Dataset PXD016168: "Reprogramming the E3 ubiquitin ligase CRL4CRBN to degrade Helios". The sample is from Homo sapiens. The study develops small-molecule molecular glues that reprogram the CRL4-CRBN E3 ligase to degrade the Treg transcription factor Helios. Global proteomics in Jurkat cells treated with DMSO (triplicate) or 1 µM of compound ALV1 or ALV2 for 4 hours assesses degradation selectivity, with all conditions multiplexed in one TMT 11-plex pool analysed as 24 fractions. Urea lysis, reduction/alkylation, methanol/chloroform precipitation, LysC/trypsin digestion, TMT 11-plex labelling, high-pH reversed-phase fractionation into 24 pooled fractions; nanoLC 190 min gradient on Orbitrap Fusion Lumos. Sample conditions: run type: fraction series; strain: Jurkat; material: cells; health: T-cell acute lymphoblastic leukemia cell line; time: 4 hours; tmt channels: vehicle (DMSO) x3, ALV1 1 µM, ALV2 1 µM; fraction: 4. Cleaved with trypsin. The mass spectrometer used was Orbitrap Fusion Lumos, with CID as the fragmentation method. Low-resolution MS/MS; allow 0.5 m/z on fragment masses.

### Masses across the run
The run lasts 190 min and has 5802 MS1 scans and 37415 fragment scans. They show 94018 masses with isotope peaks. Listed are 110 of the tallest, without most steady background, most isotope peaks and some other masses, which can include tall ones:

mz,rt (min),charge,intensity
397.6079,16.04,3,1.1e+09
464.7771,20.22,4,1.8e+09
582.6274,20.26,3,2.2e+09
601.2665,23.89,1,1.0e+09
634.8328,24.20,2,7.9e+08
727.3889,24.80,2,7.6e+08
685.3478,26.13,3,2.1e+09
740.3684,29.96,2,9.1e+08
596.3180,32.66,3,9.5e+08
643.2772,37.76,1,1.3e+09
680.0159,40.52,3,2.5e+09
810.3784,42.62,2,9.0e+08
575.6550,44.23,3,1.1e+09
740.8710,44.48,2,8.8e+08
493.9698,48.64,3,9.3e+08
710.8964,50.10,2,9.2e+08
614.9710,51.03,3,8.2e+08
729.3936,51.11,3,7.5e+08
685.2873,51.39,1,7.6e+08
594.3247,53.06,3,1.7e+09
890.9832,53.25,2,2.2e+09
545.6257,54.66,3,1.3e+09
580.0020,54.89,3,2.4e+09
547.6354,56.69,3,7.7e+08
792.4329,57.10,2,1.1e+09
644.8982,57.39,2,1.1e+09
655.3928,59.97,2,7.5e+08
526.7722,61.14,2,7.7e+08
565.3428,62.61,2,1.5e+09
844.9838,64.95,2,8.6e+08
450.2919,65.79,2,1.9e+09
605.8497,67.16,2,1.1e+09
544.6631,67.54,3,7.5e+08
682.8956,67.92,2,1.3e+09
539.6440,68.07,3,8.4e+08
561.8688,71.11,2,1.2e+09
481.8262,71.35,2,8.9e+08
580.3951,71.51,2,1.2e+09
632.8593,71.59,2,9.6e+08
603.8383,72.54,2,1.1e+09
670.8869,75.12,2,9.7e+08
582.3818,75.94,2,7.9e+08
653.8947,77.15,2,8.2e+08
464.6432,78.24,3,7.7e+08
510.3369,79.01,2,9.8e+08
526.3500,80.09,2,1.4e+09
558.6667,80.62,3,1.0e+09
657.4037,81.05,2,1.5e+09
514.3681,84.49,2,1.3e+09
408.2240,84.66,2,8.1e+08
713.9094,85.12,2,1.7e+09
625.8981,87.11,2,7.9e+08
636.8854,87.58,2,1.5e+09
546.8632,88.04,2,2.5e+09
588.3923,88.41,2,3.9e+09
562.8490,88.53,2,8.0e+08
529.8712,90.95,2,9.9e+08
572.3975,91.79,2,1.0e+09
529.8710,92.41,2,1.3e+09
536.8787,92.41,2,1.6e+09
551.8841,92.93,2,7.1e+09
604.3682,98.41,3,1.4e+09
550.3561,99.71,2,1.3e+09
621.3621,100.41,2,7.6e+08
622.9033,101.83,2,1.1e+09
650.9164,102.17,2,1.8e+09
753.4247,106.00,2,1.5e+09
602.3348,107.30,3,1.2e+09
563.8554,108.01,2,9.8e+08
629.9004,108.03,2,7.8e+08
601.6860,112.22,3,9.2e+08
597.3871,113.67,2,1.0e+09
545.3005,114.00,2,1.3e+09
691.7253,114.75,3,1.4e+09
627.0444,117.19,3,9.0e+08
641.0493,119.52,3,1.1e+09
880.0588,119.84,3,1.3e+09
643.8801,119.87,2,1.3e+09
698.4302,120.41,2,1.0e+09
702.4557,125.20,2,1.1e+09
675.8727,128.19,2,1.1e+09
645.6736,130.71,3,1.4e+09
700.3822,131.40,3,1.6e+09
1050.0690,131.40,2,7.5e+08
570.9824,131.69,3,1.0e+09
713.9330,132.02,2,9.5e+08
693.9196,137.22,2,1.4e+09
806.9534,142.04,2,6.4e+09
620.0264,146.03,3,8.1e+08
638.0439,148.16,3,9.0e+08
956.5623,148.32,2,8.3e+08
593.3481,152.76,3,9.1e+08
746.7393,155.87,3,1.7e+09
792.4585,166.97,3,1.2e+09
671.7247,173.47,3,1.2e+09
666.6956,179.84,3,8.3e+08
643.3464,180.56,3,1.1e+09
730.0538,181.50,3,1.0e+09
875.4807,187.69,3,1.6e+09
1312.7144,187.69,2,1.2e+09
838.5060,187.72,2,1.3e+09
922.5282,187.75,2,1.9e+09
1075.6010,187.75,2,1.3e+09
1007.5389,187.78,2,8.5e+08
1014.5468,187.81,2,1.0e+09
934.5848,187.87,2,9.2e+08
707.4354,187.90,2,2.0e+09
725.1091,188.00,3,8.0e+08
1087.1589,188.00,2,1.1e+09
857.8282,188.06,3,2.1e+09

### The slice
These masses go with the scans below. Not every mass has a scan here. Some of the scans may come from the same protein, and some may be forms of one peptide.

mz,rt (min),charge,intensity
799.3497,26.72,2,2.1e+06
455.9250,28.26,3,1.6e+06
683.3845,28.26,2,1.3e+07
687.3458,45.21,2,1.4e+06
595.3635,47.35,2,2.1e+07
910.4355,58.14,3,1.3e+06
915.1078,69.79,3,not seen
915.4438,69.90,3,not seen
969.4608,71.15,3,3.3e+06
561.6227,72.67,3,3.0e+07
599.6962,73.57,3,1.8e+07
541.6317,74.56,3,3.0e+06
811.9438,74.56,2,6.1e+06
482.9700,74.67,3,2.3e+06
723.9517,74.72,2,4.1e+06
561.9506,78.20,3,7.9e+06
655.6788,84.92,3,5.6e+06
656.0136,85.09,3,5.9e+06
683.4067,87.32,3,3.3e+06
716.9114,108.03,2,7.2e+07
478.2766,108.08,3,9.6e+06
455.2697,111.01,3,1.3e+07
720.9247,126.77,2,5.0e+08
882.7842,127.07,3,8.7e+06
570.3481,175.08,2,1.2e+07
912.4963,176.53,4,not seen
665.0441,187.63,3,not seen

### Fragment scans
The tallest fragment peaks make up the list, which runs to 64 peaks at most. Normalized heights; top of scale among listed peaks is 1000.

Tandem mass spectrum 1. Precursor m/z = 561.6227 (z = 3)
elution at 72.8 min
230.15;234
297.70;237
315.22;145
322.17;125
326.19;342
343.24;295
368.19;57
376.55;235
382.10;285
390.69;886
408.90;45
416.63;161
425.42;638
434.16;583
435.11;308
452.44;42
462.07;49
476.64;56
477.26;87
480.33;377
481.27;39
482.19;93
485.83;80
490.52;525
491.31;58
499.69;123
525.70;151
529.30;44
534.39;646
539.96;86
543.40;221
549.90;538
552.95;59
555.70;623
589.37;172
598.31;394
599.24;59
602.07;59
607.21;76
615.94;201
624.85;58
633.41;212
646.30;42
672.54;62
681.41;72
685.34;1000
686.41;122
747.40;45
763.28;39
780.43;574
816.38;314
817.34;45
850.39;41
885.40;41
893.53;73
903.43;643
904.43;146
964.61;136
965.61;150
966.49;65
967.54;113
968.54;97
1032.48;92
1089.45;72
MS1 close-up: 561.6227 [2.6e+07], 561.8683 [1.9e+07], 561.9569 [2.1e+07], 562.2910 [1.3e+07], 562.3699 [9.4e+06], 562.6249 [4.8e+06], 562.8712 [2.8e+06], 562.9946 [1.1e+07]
Fragment assignments: y2 +FR at 322.17; y4 +YL at 598.31; y5 +S at 685.34; y6 +M at 816.38; y6^2 at 408.90; y7 +S at 903.43; y8 +E at 1032.48; y9 +G at 1089.45; b1 +[TMT6plex]-I at 343.24; b2 +H at 480.33; b3^2 +N at 297.70; b4^2 +G at 326.19; b5 +E at 780.43; b5^2 at 390.69; b6^2 +S at 434.16; b7^2 +M at 499.69; b8^2 +S at 543.40; b9^2 +Y at 624.85; b10^2 +L at 681.41; y7-18 at 885.40; b4-18 at 633.41; b5-17 at 763.28; b6-17 at 850.39; b6-18^2 at 425.42; b8-18^2 at 534.39; b9-18^2 at 615.94; a1 at 315.22; precursor-18^3 at 555.70; b2 13C at 481.27; y4 13C at 599.24; y5 13C at 686.41; y6 13C at 817.34; y7 13C at 904.43
Top candidate: [TMT6plex]-IHNGESMSYLFR
Confidence: near certain
Close rivals: n/a
Source protein: Phosphoribosyl pyrophosphate synthase-associated protein 2 (PRPSAP2, O60256)

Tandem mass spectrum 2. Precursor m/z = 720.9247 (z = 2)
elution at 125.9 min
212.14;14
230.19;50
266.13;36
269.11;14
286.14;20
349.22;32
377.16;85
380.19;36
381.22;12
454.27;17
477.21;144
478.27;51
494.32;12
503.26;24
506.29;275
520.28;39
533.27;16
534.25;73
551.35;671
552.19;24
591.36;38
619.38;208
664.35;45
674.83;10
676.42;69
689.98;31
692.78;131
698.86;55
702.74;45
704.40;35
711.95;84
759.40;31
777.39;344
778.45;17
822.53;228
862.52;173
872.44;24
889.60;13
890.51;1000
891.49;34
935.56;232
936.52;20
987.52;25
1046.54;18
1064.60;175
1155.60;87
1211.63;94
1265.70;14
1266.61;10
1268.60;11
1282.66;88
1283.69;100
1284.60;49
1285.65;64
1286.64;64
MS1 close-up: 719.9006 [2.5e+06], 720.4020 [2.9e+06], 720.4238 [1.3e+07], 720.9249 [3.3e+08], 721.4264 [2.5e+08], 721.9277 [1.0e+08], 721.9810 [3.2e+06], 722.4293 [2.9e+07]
Fragment assignments: -
Top candidate: unidentified

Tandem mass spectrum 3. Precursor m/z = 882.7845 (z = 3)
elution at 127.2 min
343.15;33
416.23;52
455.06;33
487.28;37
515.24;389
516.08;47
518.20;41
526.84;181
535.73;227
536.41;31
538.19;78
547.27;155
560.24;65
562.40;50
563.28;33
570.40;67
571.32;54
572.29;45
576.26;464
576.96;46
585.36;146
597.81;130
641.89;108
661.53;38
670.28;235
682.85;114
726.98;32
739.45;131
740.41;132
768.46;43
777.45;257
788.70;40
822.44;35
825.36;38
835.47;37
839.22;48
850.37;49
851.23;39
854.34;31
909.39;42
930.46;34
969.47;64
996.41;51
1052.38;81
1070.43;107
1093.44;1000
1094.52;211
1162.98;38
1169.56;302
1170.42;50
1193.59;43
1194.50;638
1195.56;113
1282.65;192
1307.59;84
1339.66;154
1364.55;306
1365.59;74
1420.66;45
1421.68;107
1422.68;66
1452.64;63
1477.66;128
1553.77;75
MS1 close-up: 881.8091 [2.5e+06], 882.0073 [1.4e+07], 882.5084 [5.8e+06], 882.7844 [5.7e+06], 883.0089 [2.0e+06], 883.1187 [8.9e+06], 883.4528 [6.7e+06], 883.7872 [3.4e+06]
Fragment assignments: y4 at 560.24; y6 +FD at 822.44; y7 +S at 909.39; y8 +S at 996.41; y9 +P at 1093.44; y9^2 at 547.27; y10 +T at 1194.50; y10^2 at 597.81; y11 +I at 1307.59; y12 +G at 1364.55; y12^2 at 682.85; y13 +I at 1477.66; y13^2 at 739.45; b2 +[TMT6plex]-GE at 416.23; b3 +V at 515.24; b5 +PQ at 740.41; b6 +N at 854.34; b7 +D at 969.47; b8 +T at 1070.43; b8^2 at 535.73; b9 +V at 1169.56; b9^2 at 585.36; b10 +I at 1282.65; b10^2 at 641.89; b11 +G at 1339.66; b11^2 at 670.28; b12 +I at 1452.64; b12^2 at 726.98; b13 +T at 1553.77; b13^2 at 777.45; b20^2 at 1162.98; b8-18 at 1052.38; b13-18^2 at 768.46; a3 at 487.28; b3 13C at 516.08; b9 13C at 1170.42; y10 13C at 1195.56; y12 13C at 1365.59
Top candidate: [TMT6plex]-GEVPQNDTVIGITPSSFDTHFR
Confidence: near certain
Close rivals: n/a
Source protein: RNA polymerase I-specific transcription initiation factor RRN3 (RRN3, Q9NYV6)

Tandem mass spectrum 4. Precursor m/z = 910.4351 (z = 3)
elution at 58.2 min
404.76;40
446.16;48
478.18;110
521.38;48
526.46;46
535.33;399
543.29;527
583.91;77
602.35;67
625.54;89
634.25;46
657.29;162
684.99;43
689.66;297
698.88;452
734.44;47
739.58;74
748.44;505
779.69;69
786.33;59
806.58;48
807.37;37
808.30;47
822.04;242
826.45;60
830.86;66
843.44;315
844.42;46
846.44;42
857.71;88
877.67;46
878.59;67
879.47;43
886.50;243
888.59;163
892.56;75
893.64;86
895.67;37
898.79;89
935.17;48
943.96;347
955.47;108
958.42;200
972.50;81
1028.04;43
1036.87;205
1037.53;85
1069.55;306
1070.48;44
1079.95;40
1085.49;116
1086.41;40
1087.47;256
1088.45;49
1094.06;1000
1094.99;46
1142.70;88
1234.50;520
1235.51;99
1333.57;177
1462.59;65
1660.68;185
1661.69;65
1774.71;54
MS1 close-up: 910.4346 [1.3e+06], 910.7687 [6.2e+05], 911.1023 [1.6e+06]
Fragment assignments: y4 at 446.16; y5 +P at 543.29; y6 +N at 657.29; y7 +E at 786.33; y8 +G at 843.44; y9 +D at 958.42; y10 +E at 1087.47; y11 +F at 1234.50; y12 +V at 1333.57; y13 +E at 1462.59; y15 +PT at 1660.68; y15^2 at 830.86; y16 +N at 1774.71; b4 at 602.35; b6 +SH at 826.45; b7 +E at 955.47; b7^2 at 478.18; b8 +N at 1069.55; b8^2 at 535.33; b9^2 +P at 583.91; b10^2 +T at 634.25; b11^2 +E at 698.88; b12^2 +V at 748.44; b14^2 +FE at 886.50; b15^2 +D at 943.96; b16^2 +G at 972.50; b17^2 +E at 1036.87; b18^2 +N at 1094.06; b19^2 +P at 1142.70; b10-18^2 at 625.54; b17-18^2 at 1028.04; b13^2 or y15-18^2 at 822.04; b18-17^2 or b18-18^2 at 1085.49; y8 13C at 844.42; y10 13C at 1088.45; y11 13C at 1235.51; y15 13C at 1661.69
Top candidate: [TMT6plex]-VSSVSHENPTEVFEDGENPPSSR
Confidence: near certain
Close rivals: n/a
Source protein: Protein DOP1A (DOP1A, Q5JWR5)

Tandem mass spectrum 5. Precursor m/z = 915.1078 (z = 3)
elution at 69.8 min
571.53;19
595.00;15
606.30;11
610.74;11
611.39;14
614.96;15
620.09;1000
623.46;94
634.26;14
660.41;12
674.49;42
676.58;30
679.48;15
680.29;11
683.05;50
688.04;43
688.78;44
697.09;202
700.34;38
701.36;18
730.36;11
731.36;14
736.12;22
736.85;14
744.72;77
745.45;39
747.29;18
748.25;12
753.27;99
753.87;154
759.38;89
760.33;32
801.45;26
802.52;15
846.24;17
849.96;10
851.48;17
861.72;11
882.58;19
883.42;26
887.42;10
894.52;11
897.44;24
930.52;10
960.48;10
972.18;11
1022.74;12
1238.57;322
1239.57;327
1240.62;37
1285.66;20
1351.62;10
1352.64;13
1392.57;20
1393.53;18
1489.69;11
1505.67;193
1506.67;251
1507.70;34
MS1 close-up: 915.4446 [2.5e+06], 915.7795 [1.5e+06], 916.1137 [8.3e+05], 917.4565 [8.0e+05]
Fragment assignments: y6 at 700.34; y7 +T at 801.45; y11 at 1238.57; y11^2 at 620.09; y12^2 +I at 676.58; b5 at 759.38; b10^2 at 623.46; b11 +F at 1392.57; b11^2 at 697.09; b12 +I at 1505.67; b12^2 at 753.27; y16-18^2 at 883.42; b11-18^2 at 688.04; y6 13C at 701.36; b5 13C at 760.33; y7 13C at 802.52; b11 13C at 1393.53
Top candidate: [TMT6plex]-DNSNVSNNNGFIPPNETPEEAVR
Confidence: very likely
Close rivals: n/a
Source protein: E3 ubiquitin-protein ligase RNF139 (RNF139, Q8WU17)

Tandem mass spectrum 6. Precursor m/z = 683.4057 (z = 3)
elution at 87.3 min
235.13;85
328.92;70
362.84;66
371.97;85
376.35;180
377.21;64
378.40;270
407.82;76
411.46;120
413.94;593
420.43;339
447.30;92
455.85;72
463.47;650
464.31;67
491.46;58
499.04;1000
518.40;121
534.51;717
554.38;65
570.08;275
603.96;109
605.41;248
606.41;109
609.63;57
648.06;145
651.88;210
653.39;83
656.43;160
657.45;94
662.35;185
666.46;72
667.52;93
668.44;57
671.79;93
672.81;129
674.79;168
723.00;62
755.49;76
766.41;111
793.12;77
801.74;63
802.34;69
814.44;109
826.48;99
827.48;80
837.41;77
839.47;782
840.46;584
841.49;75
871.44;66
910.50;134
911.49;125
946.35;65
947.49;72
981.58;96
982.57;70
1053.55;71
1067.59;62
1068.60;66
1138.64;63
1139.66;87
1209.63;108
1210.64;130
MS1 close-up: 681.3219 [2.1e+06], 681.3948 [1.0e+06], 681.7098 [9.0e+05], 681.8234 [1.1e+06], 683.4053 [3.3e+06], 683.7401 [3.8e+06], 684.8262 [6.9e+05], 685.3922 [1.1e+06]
Fragment assignments: -
Top candidate: unknown

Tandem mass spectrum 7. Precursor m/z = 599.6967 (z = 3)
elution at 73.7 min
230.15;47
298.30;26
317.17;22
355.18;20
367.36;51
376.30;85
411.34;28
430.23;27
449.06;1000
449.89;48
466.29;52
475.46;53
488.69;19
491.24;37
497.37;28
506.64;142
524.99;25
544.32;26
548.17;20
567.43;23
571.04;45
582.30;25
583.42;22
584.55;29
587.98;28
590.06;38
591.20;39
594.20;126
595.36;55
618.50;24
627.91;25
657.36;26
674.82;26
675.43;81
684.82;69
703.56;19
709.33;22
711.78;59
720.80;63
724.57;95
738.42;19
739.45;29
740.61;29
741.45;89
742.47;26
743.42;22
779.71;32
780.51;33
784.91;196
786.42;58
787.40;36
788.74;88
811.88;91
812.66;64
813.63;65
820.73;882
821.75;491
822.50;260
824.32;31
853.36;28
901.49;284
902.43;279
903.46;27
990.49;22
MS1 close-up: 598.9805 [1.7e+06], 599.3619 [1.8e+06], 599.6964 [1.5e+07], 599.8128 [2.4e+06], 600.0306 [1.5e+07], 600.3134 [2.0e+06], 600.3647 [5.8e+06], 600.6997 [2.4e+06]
Fragment assignments: y1 +K[TMT6plex] at 376.30; y3^2 +YK[TMT6plex] at 449.06; y4^2 +D at 506.64; y5^2 +E at 571.04; b1 +[TMT6plex]-S at 317.17; b2 +L at 430.23; b3 +N at 544.32; b4 +L at 657.36; b5 +E at 786.42; b6 +D at 901.49; y7-18^2 at 675.43; b5 13C at 787.40
Top candidate: [TMT6plex]-SLNLEDYK[TMT6plex]K[TMT6plex]
Confidence: near certain
Close rivals: n/a
Source protein: RNA polymerase-associated protein RTF1 homolog (RTF1, Q92541)

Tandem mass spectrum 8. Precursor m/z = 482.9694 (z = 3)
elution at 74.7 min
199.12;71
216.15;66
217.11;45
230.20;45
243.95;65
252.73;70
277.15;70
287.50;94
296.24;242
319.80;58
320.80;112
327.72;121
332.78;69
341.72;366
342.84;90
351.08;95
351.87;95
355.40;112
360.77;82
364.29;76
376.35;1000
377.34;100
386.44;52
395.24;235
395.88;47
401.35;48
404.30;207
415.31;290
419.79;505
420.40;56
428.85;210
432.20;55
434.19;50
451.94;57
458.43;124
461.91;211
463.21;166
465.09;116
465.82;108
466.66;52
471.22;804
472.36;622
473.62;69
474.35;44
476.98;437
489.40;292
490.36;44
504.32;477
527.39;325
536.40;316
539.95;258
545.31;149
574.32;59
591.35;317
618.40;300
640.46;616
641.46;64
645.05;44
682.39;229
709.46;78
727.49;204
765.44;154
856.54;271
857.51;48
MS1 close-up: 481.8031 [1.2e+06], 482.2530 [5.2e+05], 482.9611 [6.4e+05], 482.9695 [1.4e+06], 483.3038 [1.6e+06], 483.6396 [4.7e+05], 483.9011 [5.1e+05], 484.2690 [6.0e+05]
Fragment assignments: y1 +K[TMT6plex] at 376.35; y2 +Q at 504.32; y2^2 at 252.73; y3 +S at 591.35; y3^2 at 296.24; y4^2 +E at 360.77; y5^2 +S at 404.30; b3 +[TMT6plex]-ALL at 527.39; b4 +I at 640.46; b4^2 at 320.80; b5 +S at 727.49; b5^2 at 364.29; b6 +E at 856.54; b6^2 at 428.85; b8^2 +SQ at 536.40; y5-18^2 at 395.24; b5-18 at 709.46; b5-18^2 at 355.40; b6-18^2 at 419.79; precursor-18^3 at 476.98; y1 13C at 377.34; b4 13C at 641.46; b6 13C at 857.51
Top candidate: [TMT6plex]-ALLISESQK[TMT6plex]
Confidence: near certain
Close rivals: n/a
Source protein: Zinc finger protein 346 (ZNF346, Q9UL40)

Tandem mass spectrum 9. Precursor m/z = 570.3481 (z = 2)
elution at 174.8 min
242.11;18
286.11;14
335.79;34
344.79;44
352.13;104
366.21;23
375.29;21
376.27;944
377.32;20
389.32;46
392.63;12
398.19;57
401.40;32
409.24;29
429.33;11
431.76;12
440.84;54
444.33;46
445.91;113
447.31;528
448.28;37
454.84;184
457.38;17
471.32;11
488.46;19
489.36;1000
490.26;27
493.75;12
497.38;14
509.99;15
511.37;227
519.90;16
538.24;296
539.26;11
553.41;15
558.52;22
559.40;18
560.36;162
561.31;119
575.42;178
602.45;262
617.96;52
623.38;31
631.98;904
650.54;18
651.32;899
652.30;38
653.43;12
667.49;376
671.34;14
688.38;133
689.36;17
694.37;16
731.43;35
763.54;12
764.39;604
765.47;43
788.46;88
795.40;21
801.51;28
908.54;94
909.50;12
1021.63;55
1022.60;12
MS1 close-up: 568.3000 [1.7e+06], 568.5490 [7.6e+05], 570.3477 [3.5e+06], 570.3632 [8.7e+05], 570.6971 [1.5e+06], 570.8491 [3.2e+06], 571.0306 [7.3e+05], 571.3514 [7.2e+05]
Fragment assignments: -
Top candidate: unassigned

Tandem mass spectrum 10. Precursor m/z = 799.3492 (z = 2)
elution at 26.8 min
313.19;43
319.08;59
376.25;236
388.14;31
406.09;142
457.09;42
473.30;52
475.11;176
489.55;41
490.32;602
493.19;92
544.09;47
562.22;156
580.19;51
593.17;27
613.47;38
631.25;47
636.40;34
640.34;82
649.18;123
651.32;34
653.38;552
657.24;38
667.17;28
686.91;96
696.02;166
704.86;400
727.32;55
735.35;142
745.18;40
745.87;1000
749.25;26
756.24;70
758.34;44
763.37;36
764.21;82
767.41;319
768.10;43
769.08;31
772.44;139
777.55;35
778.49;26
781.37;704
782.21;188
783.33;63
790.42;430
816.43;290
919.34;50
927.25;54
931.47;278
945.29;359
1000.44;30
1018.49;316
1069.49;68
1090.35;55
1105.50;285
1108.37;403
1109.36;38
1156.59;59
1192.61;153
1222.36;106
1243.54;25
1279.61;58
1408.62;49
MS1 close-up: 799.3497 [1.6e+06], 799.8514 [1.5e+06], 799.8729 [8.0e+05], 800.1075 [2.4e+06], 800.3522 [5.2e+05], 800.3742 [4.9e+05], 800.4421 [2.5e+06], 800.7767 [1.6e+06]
Fragment assignments: y1 +K[TMT6plex] at 376.25; y2 +N at 490.32; y3 +Y at 653.38; y4 +Y at 816.43; y5 +D at 931.47; y6 +S at 1018.49; y7 +S at 1105.50; y8 +S at 1192.61; y9 +S at 1279.61; y9^2 at 640.34; y10 +E at 1408.62; y10^2 at 704.86; b2 +[Acetyl]-M[Oxidation]E at 319.08; b3 +S at 406.09; b4 +S at 493.19; b5 +S at 580.19; b6 +S at 667.17; b8 +DY at 945.29; b9 +Y at 1108.37; b10 +N at 1222.36; y2-17 at 473.30; y3-17 at 636.40; y6-18 at 1000.44; y10-18^2 at 696.02; b3-18 at 388.14; b4-18 at 475.11; b5-18 at 562.22; b6-18 at 649.18; b7-18 at 764.21; b8-18 at 927.25; b9-18 at 1090.35; precursor-18^2 at 790.42; b9 13C at 1109.36
Top candidate: [Acetyl]-M[Oxidation]ESSSSDYYNK[TMT6plex]
Confidence: near certain
Close rivals: n/a
Source protein: Coiled-coil domain-containing protein 18 (CCDC18, Q5T9S5)

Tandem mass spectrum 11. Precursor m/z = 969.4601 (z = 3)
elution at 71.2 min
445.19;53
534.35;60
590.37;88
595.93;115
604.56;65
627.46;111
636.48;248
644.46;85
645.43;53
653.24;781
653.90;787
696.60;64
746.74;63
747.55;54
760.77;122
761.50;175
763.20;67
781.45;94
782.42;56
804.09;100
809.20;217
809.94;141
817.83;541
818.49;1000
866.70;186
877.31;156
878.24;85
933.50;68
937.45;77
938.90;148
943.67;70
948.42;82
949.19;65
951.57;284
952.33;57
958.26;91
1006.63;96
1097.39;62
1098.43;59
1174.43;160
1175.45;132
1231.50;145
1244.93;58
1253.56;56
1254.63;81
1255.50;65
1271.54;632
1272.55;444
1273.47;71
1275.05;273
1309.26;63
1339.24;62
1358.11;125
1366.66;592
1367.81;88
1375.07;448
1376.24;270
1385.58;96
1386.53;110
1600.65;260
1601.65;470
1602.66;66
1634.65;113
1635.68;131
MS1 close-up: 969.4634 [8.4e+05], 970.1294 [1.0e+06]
Fragment assignments: -
Top candidate: unknown

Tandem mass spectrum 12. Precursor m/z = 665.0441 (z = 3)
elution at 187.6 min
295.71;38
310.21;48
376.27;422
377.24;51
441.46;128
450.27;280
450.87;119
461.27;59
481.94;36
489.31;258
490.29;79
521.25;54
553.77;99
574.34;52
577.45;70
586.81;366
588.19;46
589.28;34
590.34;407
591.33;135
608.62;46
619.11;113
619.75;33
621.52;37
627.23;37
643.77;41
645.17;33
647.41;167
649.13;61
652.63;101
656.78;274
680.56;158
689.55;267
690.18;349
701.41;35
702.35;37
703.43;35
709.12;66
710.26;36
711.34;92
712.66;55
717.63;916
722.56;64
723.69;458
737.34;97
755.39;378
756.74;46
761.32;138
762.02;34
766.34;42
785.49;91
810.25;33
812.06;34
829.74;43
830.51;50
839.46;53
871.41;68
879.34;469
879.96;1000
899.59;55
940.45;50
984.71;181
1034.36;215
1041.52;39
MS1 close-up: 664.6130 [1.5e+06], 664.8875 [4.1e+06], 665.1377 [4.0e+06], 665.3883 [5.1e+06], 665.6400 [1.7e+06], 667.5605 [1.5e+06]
Fragment assignments: y4 at 461.27; y5 +L at 574.34; y6 +H at 711.34; y7 +Q at 839.46; y11^2 at 590.34; y14^2 +DIL at 761.32; b3 +[TMT6plex]-GWD at 588.19; b4 +I at 701.41; b6 +LG at 871.41; b7 +L at 984.71; b8 +G at 1041.52
Top candidate: [TMT6plex]-GWDILGLGLQHLSQAR
Confidence: very likely
Close rivals: n/a
Source protein: Tetratricopeptide repeat protein 31 (TTC31, Q49AM3)

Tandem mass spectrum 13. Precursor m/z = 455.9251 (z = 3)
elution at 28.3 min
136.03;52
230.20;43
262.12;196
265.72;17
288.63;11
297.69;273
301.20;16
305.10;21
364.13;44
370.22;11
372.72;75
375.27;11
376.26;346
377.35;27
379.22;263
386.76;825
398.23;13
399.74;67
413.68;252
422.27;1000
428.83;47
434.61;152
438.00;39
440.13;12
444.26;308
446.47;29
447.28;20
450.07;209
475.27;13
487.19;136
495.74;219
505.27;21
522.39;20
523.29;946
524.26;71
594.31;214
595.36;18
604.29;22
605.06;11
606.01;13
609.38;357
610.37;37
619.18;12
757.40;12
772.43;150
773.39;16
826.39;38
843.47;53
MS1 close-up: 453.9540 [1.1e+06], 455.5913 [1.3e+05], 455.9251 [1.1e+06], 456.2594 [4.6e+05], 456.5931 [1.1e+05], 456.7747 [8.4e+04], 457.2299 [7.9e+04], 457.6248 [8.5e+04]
Fragment assignments: y1 +K[TMT6plex] at 376.26; y2 +M[Oxidation] at 523.29; y2^2 at 262.12; y3 +A at 594.31; y3^2 at 297.69; y4 +Y at 757.40; y4^2 at 379.22; b1 +[TMT6plex]-A at 301.20; b2 +P at 398.23; b4 +PN at 609.38; b4^2 at 305.10; b5 +Y at 772.43; b5^2 at 386.76; b6 +A at 843.47; b6^2 at 422.27; b7^2 +M[Oxidation] at 495.74; y2-18 at 505.27; b6-17 at 826.39; b6-18^2 or b6-17^2 at 413.68; b7-18^2 or b7-17^2 at 487.19; precursor-18^3 at 450.07; Imm-Y at 136.03; y1 13C at 377.35; y2 13C at 524.26; y3 13C at 595.36; b4 13C at 610.37; b5 13C at 773.39
Top candidate: [TMT6plex]-APPNYAM[Oxidation]K[TMT6plex]
Confidence: near certain
Close rivals: n/a
Source protein: RNA polymerase-associated protein RTF1 homolog (RTF1, Q92541)

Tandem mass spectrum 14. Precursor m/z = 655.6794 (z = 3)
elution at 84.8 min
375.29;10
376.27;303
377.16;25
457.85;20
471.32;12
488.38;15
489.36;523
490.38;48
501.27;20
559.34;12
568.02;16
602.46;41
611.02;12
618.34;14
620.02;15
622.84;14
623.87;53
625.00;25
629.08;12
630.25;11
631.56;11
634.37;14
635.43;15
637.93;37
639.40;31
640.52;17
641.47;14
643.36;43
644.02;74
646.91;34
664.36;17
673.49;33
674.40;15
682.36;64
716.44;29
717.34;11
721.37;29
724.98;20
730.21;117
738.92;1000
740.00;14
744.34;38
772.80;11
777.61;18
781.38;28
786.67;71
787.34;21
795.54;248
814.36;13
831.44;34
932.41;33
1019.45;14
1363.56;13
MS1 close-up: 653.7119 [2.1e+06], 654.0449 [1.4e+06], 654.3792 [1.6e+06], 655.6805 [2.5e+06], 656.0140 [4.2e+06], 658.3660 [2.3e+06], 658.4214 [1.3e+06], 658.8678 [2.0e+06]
Fragment assignments: y1 +K[TMT6plex] at 376.27; y2 +L at 489.36; y3 +L at 602.46; y4 +N at 716.44; b3 +[TMT6plex]-YSY at 643.36; b4 +T at 744.34; b6 +ST at 932.41; b7 +S at 1019.45; b10 +DDN at 1363.56; b10^2 at 682.36; b11^2 +L at 738.92; b12^2 +L at 795.54; b7-18^2 at 501.27; b10-18^2 at 673.49; b11-18^2 or b11-17^2 at 730.21; y1 13C at 377.16; y2 13C at 490.38; y4 13C at 717.34
Top candidate: [TMT6plex]-YSYTSTSDDNLLK[TMT6plex]
Confidence: near certain
Close rivals: n/a
Source protein: BTB/POZ domain-containing adapter for CUL3-mediated RhoA degradation protein 1 (KCTD13, Q8WZ19)

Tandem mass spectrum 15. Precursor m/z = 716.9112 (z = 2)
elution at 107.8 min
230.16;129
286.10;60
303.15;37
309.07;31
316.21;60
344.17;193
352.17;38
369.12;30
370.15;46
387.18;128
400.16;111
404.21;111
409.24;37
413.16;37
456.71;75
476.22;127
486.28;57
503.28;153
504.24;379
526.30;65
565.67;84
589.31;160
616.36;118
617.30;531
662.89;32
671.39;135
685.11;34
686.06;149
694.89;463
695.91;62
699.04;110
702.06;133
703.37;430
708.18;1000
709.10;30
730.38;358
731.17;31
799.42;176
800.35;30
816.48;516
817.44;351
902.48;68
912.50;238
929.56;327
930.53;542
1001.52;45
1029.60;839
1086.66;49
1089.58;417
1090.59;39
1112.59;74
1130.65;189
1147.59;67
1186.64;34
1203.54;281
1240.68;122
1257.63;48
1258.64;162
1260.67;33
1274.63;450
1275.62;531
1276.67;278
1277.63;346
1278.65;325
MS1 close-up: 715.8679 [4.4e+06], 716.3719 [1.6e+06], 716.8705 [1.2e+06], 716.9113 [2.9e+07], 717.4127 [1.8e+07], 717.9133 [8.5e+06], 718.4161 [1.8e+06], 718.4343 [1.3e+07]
Fragment assignments: y2 +QR at 303.15; y3 +T at 404.21; y4 +V at 503.28; y5 +L at 616.36; y6 +S at 703.37; y6^2 at 352.17; y7 +I at 816.48; y8 +I at 929.56; y9 +C[Carbamidomethyl] at 1089.58; b1 +[TMT6plex]-N at 344.17; b2 +C[Carbamidomethyl] at 504.24; b3 +I at 617.30; b4 +I at 730.38; b6 +SL at 930.53; b7 +V at 1029.60; b8 +T at 1130.65; b9 +Q at 1258.64; y2-17 at 286.10; y3-17 at 387.18; b8-18 at 1112.59; b9-18 at 1240.68; a1 at 316.21; a2 at 476.22; a3 at 589.31; a6 at 902.48; a7 at 1001.52; b5-18 or y7-17 at 799.42; b6-18 or y8-17 at 912.50; precursor-18^2 at 708.18; y9 13C at 1090.59
Top candidate: [TMT6plex]-NC[Carbamidomethyl]IISLVTQR
Confidence: near certain
Close rivals: n/a
Source protein: Exosome complex component RRP4 (EXOSC2, Q13868)

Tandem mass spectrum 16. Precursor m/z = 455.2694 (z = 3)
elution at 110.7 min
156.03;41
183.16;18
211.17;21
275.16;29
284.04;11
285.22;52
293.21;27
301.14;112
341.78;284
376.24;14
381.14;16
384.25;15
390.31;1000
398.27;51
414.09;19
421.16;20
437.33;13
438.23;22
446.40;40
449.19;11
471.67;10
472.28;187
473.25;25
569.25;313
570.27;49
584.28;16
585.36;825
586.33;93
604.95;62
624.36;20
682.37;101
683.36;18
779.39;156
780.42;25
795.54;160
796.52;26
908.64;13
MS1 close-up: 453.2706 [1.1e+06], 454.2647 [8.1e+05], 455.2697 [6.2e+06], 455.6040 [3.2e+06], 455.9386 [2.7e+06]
Fragment assignments: y1 +H at 156.03; y2 +H at 293.21; y4 +IY at 569.25; y4^2 at 285.22; y6 +PL at 779.39; y6^2 at 390.31; b2 +[TMT6plex]-EL at 472.28; b3 +L at 585.36; b5 +PL at 795.54; b5^2 at 398.27; b6 +I at 908.64; b8^2 +YH at 604.95; y2-18 at 275.16; y5^2 or b4^2 at 341.78; y5 or b4 at 682.37; b2 13C at 473.25; y4 13C at 570.27; b3 13C at 586.33; y6 13C at 780.42; b5 13C at 796.52
Top candidate: [TMT6plex]-ELLPLIYHH
Confidence: near certain
Close rivals: n/a
Source protein: Treacle protein (TCOF1, Q13428)

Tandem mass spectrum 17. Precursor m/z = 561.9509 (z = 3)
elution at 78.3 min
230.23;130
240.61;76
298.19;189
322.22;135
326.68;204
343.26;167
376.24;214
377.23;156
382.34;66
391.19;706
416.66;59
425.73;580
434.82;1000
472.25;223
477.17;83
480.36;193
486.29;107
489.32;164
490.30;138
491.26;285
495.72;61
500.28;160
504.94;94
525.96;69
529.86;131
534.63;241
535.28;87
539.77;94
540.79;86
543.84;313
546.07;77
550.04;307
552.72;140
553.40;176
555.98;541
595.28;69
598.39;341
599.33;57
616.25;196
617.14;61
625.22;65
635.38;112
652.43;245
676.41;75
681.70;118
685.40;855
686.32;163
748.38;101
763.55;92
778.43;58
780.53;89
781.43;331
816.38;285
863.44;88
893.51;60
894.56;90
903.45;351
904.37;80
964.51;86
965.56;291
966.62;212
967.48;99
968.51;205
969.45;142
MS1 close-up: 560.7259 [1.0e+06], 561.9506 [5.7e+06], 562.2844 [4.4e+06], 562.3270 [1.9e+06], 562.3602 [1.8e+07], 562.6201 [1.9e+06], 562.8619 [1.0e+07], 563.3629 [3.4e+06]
Compared with scan 1, the neutral mass is about 0.98 Da heavier. The peaks in common include that scan's b5^2, b8^2, b9^2, y2, y4, y5, y6 and y7.
Fragment assignments: y2 +FR at 322.22; y4 +YL at 598.39; y5 +S at 685.40; y6 +M at 816.38; y7 +S at 903.45; b1 +[TMT6plex]-I at 343.26; b2 +H at 480.36; b2^2 at 240.61; b3 +N[Deamidated] at 595.28; b3^2 at 298.19; b4 +G at 652.43; b4^2 at 326.68; b5 +E at 781.43; b5^2 at 391.19; b6^2 +S at 434.82; b7^2 +M at 500.28; b8^2 +S at 543.84; b9^2 +Y at 625.22; b4-17 at 635.38; b6-18^2 at 425.73; b7-18^2 at 491.26; precursor-18^3 at 555.98; y4 13C at 599.33; y5 13C at 686.32; y7 13C at 904.37
Top candidate: [TMT6plex]-IHN[Deamidated]GESMSYLFR
Confidence: near certain
Close rivals: n/a
Source protein: Phosphoribosyl pyrophosphate synthase-associated protein 2 (PRPSAP2, O60256)

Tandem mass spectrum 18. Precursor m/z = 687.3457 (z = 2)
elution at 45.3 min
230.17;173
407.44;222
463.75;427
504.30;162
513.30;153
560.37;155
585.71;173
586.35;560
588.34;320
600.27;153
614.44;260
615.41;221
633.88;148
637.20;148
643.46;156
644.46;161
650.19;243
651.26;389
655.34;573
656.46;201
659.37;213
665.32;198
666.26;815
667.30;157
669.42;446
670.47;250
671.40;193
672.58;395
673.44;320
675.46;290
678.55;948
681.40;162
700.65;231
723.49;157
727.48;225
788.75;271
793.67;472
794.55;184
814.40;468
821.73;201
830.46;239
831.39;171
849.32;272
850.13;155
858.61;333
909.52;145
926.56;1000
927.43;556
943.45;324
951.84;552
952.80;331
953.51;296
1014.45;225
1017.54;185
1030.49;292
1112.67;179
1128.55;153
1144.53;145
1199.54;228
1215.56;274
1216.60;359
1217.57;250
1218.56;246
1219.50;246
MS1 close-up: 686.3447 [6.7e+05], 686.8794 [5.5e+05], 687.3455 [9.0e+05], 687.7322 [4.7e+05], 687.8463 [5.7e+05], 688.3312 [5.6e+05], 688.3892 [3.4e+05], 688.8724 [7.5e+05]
Fragment assignments: y5 at 560.37; y6 +Y at 723.49; y8 +C[Carbamidomethyl]F at 1030.49; b2 +[TMT6plex]-NC[Carbamidomethyl] at 504.30; b3 +F at 651.26; b4 +Y at 814.40; b6 +LS at 1014.45; b7 +N at 1128.55; b8 +A at 1199.54; b5-18 at 909.52; precursor-18^2 at 678.55
Top candidate: [TMT6plex]-NC[Carbamidomethyl]FYLSNAR
Confidence: near certain
Close rivals: n/a
Source protein: Zinc finger MYND domain-containing protein 11 (ZMYND11, Q15326)

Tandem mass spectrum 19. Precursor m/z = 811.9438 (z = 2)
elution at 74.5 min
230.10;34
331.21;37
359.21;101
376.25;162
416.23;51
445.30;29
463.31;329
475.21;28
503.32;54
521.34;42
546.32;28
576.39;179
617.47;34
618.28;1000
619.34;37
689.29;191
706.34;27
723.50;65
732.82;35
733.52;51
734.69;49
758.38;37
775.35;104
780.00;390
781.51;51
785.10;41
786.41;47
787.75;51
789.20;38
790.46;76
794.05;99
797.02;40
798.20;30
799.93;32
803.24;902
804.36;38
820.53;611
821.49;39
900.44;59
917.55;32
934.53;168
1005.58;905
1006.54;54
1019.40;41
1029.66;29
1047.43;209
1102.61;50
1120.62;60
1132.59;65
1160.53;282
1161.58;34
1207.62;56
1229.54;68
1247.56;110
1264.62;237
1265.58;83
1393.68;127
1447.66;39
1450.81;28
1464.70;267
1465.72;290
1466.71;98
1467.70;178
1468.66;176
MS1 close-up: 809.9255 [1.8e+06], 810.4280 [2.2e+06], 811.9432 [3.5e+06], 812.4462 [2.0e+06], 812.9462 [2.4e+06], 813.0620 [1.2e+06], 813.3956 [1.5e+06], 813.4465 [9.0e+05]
Fragment assignments: y1 +K[TMT6plex] at 376.25; y2 +S at 463.31; y3 +L at 576.39; y4 +F at 723.50; y5 +P at 820.53; y6 +N at 934.53; y7 +A at 1005.58; y8 +D at 1120.62; y9 +S at 1207.62; y10 +G at 1264.62; b1 +[TMT6plex]-E at 359.21; b2 +G at 416.23; b4 +SD at 618.28; b5 +A at 689.29; b7 +NP at 900.44; b8 +F at 1047.43; b9 +L at 1160.53; b10 +S at 1247.56; y2-18 at 445.30; y4-17 at 706.34; y6-17 at 917.55; y8-18 at 1102.61; b6-17 at 786.41; b10-18 at 1229.54; a1 at 331.21; a3 at 475.21; a6 at 775.35; a9 at 1132.59; precursor-18^2 at 803.24; b4 13C at 619.34; y5 13C at 821.49; y7 13C at 1006.54; b9 13C at 1161.58; y10 13C at 1265.58
Top candidate: [TMT6plex]-EGSDANPFLSK[TMT6plex]
Confidence: near certain
Close rivals: n/a
Source protein: Histone-lysine N-methyltransferase, H3 lysine-79 specific (DOT1L, Q8TEK3)

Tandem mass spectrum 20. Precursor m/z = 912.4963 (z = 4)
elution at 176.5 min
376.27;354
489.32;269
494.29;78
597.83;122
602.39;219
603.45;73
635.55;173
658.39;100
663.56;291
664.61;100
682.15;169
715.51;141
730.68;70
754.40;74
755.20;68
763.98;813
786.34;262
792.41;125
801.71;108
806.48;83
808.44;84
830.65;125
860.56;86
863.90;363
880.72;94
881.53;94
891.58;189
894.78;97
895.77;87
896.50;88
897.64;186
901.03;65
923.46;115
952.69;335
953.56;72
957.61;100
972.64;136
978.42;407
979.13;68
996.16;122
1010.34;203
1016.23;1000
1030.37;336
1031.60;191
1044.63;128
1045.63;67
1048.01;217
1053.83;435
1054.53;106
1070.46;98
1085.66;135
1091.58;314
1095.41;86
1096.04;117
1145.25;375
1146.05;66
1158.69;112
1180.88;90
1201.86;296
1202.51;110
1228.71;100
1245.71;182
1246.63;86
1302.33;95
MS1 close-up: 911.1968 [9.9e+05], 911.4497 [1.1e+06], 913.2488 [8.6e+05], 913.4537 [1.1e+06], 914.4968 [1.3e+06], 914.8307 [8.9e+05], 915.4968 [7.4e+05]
Fragment assignments: y1 +K[TMT6plex] at 376.27; y2 +L at 489.32; y3 +L at 602.39; y4 +L at 715.51; y6 +NQ at 957.61; y7 +S at 1044.63; y8 +N at 1158.69; y9 +S at 1245.71; b7^2 at 494.29; b11^2 at 663.56; b15^2 at 860.56; b17^2 +AL at 952.69; b18^2 +S at 996.16; b21^2 +AQV at 1145.25; b22^2 +L at 1201.86; b24^2 +SN at 1302.33; y9-17 at 1228.71; y3 13C at 603.45; y7 13C at 1045.63; y9 13C at 1246.63
Top candidate: [TMT6plex]-DSNMGPRPPGSPPEAALSAQVLSNSNQLLLK[TMT6plex]
Confidence: near certain
Close rivals: n/a
Source protein: Isoform 2 of Kin of IRRE-like protein 1 (KIRREL1, Q96J84-2)

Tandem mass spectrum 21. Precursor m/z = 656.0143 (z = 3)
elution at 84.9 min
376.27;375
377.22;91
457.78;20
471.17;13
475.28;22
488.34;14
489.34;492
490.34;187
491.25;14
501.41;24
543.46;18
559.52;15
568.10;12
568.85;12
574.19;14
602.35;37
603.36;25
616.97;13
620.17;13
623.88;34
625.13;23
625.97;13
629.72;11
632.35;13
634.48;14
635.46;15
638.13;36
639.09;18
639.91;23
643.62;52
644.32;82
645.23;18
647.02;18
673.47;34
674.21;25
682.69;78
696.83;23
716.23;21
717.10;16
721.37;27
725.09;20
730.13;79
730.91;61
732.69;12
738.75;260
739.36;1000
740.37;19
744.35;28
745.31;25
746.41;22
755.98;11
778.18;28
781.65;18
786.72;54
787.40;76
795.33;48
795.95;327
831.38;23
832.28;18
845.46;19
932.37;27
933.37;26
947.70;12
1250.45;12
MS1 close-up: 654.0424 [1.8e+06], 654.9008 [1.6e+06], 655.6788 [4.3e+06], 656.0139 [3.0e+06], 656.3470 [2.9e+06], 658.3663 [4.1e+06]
Fragment assignments: y1 +K[TMT6plex] at 376.27; y2 +L at 489.34; b4 at 744.35; b5 +S at 831.38; b6 +T at 932.37; b11^2 at 738.75; b12^2 +L at 795.33; b7-18^2 at 501.41; b10-18^2 at 673.47; y1 13C at 377.22; y2 13C at 490.34
Top candidate: [TMT6plex]-YSYTSTSDDNLLK[TMT6plex] selected as M+1
Confidence: very likely
Close rivals: n/a
Source protein: BTB/POZ domain-containing adapter for CUL3-mediated RhoA degradation protein 1 (KCTD13, Q8WZ19)

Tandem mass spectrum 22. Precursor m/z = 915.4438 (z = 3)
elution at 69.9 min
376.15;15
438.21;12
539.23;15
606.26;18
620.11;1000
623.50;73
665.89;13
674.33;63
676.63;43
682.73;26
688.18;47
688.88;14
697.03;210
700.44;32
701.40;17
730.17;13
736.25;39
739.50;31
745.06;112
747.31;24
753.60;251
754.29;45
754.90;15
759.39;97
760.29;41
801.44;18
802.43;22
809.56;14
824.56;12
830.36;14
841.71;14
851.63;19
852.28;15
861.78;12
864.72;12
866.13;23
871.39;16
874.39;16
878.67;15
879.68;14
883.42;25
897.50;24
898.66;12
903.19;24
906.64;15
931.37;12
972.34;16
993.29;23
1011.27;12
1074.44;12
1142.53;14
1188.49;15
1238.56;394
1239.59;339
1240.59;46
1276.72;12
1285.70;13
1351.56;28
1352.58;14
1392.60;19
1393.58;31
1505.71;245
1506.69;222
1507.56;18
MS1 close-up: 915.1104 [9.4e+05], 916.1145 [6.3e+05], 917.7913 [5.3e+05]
Fragment assignments: y6 at 700.44; y11 at 1238.56; y11^2 at 620.11; y12 +I at 1351.56; y12^2 at 676.63; y18^2 at 993.29; b5 at 759.39; b11 at 1392.60; b11^2 at 697.03; b12 +I at 1505.71; b12^2 at 753.60; y16-18^2 at 883.42; y6 13C at 701.40; b5 13C at 760.29; y11 13C at 1239.59; y12 13C at 1352.58; b12 13C at 1506.69
Top candidate: [TMT6plex]-DNSNVSNNNGFIPPNETPEEAVR selected as M+1
Confidence: likely
Close rivals: n/a
Source protein: E3 ubiquitin-protein ligase RNF139 (RNF139, Q8WU17), if the peptide is right

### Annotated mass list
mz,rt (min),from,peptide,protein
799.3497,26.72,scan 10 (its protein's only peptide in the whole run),[Acetyl]-M[Oxidation]ESSSSDYYNK[TMT6plex],CCDC18 (rests on one peptide)
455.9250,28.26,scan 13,[TMT6plex]-APPNYAM[Oxidation]K[TMT6plex],RTF1
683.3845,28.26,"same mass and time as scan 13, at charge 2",[TMT6plex]-APPNYAM[Oxidation]K[TMT6plex],RTF1
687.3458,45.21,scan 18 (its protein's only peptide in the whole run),[TMT6plex]-NC[Carbamidomethyl]FYLSNAR,ZMYND11 (rests on one peptide)
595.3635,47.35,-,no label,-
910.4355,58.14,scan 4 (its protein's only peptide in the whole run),[TMT6plex]-VSSVSHENPTEVFEDGENPPSSR,DOP1A (rests on one peptide)
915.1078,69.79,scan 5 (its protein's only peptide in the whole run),[TMT6plex]-DNSNVSNNNGFIPPNETPEEAVR,RNF139 (rests on one peptide)
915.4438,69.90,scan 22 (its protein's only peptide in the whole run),[TMT6plex]-DNSNVSNNNGFIPPNETPEEAVR selected as M+1 (uncertain),"RNF139, if the peptide is right (rests on one peptide)"
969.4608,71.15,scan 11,no label,-
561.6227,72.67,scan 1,[TMT6plex]-IHNGESMSYLFR,PRPSAP2
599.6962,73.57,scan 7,[TMT6plex]-SLNLEDYK[TMT6plex]K[TMT6plex],RTF1
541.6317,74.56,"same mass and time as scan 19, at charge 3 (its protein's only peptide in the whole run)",[TMT6plex]-EGSDANPFLSK[TMT6plex],DOT1L (rests on one peptide)
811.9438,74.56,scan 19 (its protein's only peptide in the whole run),[TMT6plex]-EGSDANPFLSK[TMT6plex],DOT1L (rests on one peptide)
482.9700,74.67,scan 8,[TMT6plex]-ALLISESQK[TMT6plex],ZNF346
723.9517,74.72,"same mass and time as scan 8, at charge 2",[TMT6plex]-ALLISESQK[TMT6plex],ZNF346
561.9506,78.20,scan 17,[TMT6plex]-IHN[Deamidated]GESMSYLFR,PRPSAP2
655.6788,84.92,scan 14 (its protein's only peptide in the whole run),[TMT6plex]-YSYTSTSDDNLLK[TMT6plex],KCTD13 (rests on one peptide)
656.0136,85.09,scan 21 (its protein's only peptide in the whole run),[TMT6plex]-YSYTSTSDDNLLK[TMT6plex] selected as M+1,KCTD13 (rests on one peptide)
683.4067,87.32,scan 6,no label,-
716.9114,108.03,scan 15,[TMT6plex]-NC[Carbamidomethyl]IISLVTQR,EXOSC2
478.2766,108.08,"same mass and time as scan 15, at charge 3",[TMT6plex]-NC[Carbamidomethyl]IISLVTQR,EXOSC2
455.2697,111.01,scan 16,[TMT6plex]-ELLPLIYHH,TCOF1
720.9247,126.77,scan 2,no label,-
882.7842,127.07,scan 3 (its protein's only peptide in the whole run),[TMT6plex]-GEVPQNDTVIGITPSSFDTHFR,RRN3 (rests on one peptide)
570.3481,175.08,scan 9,no label,-
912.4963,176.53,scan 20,[TMT6plex]-DSNMGPRPPGSPPEAALSAQVLSNSNQLLLK[TMT6plex],KIRREL1
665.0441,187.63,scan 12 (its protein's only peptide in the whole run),[TMT6plex]-GWDILGLGLQHLSQAR,TTC31 (rests on one peptide)

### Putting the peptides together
- Scans 7 and 13: 2 peptides of RNA polymerase-associated protein RTF1 homolog (RTF1, Q92541). These scans cover residues 505-512 and 697-705 of its 710 residues.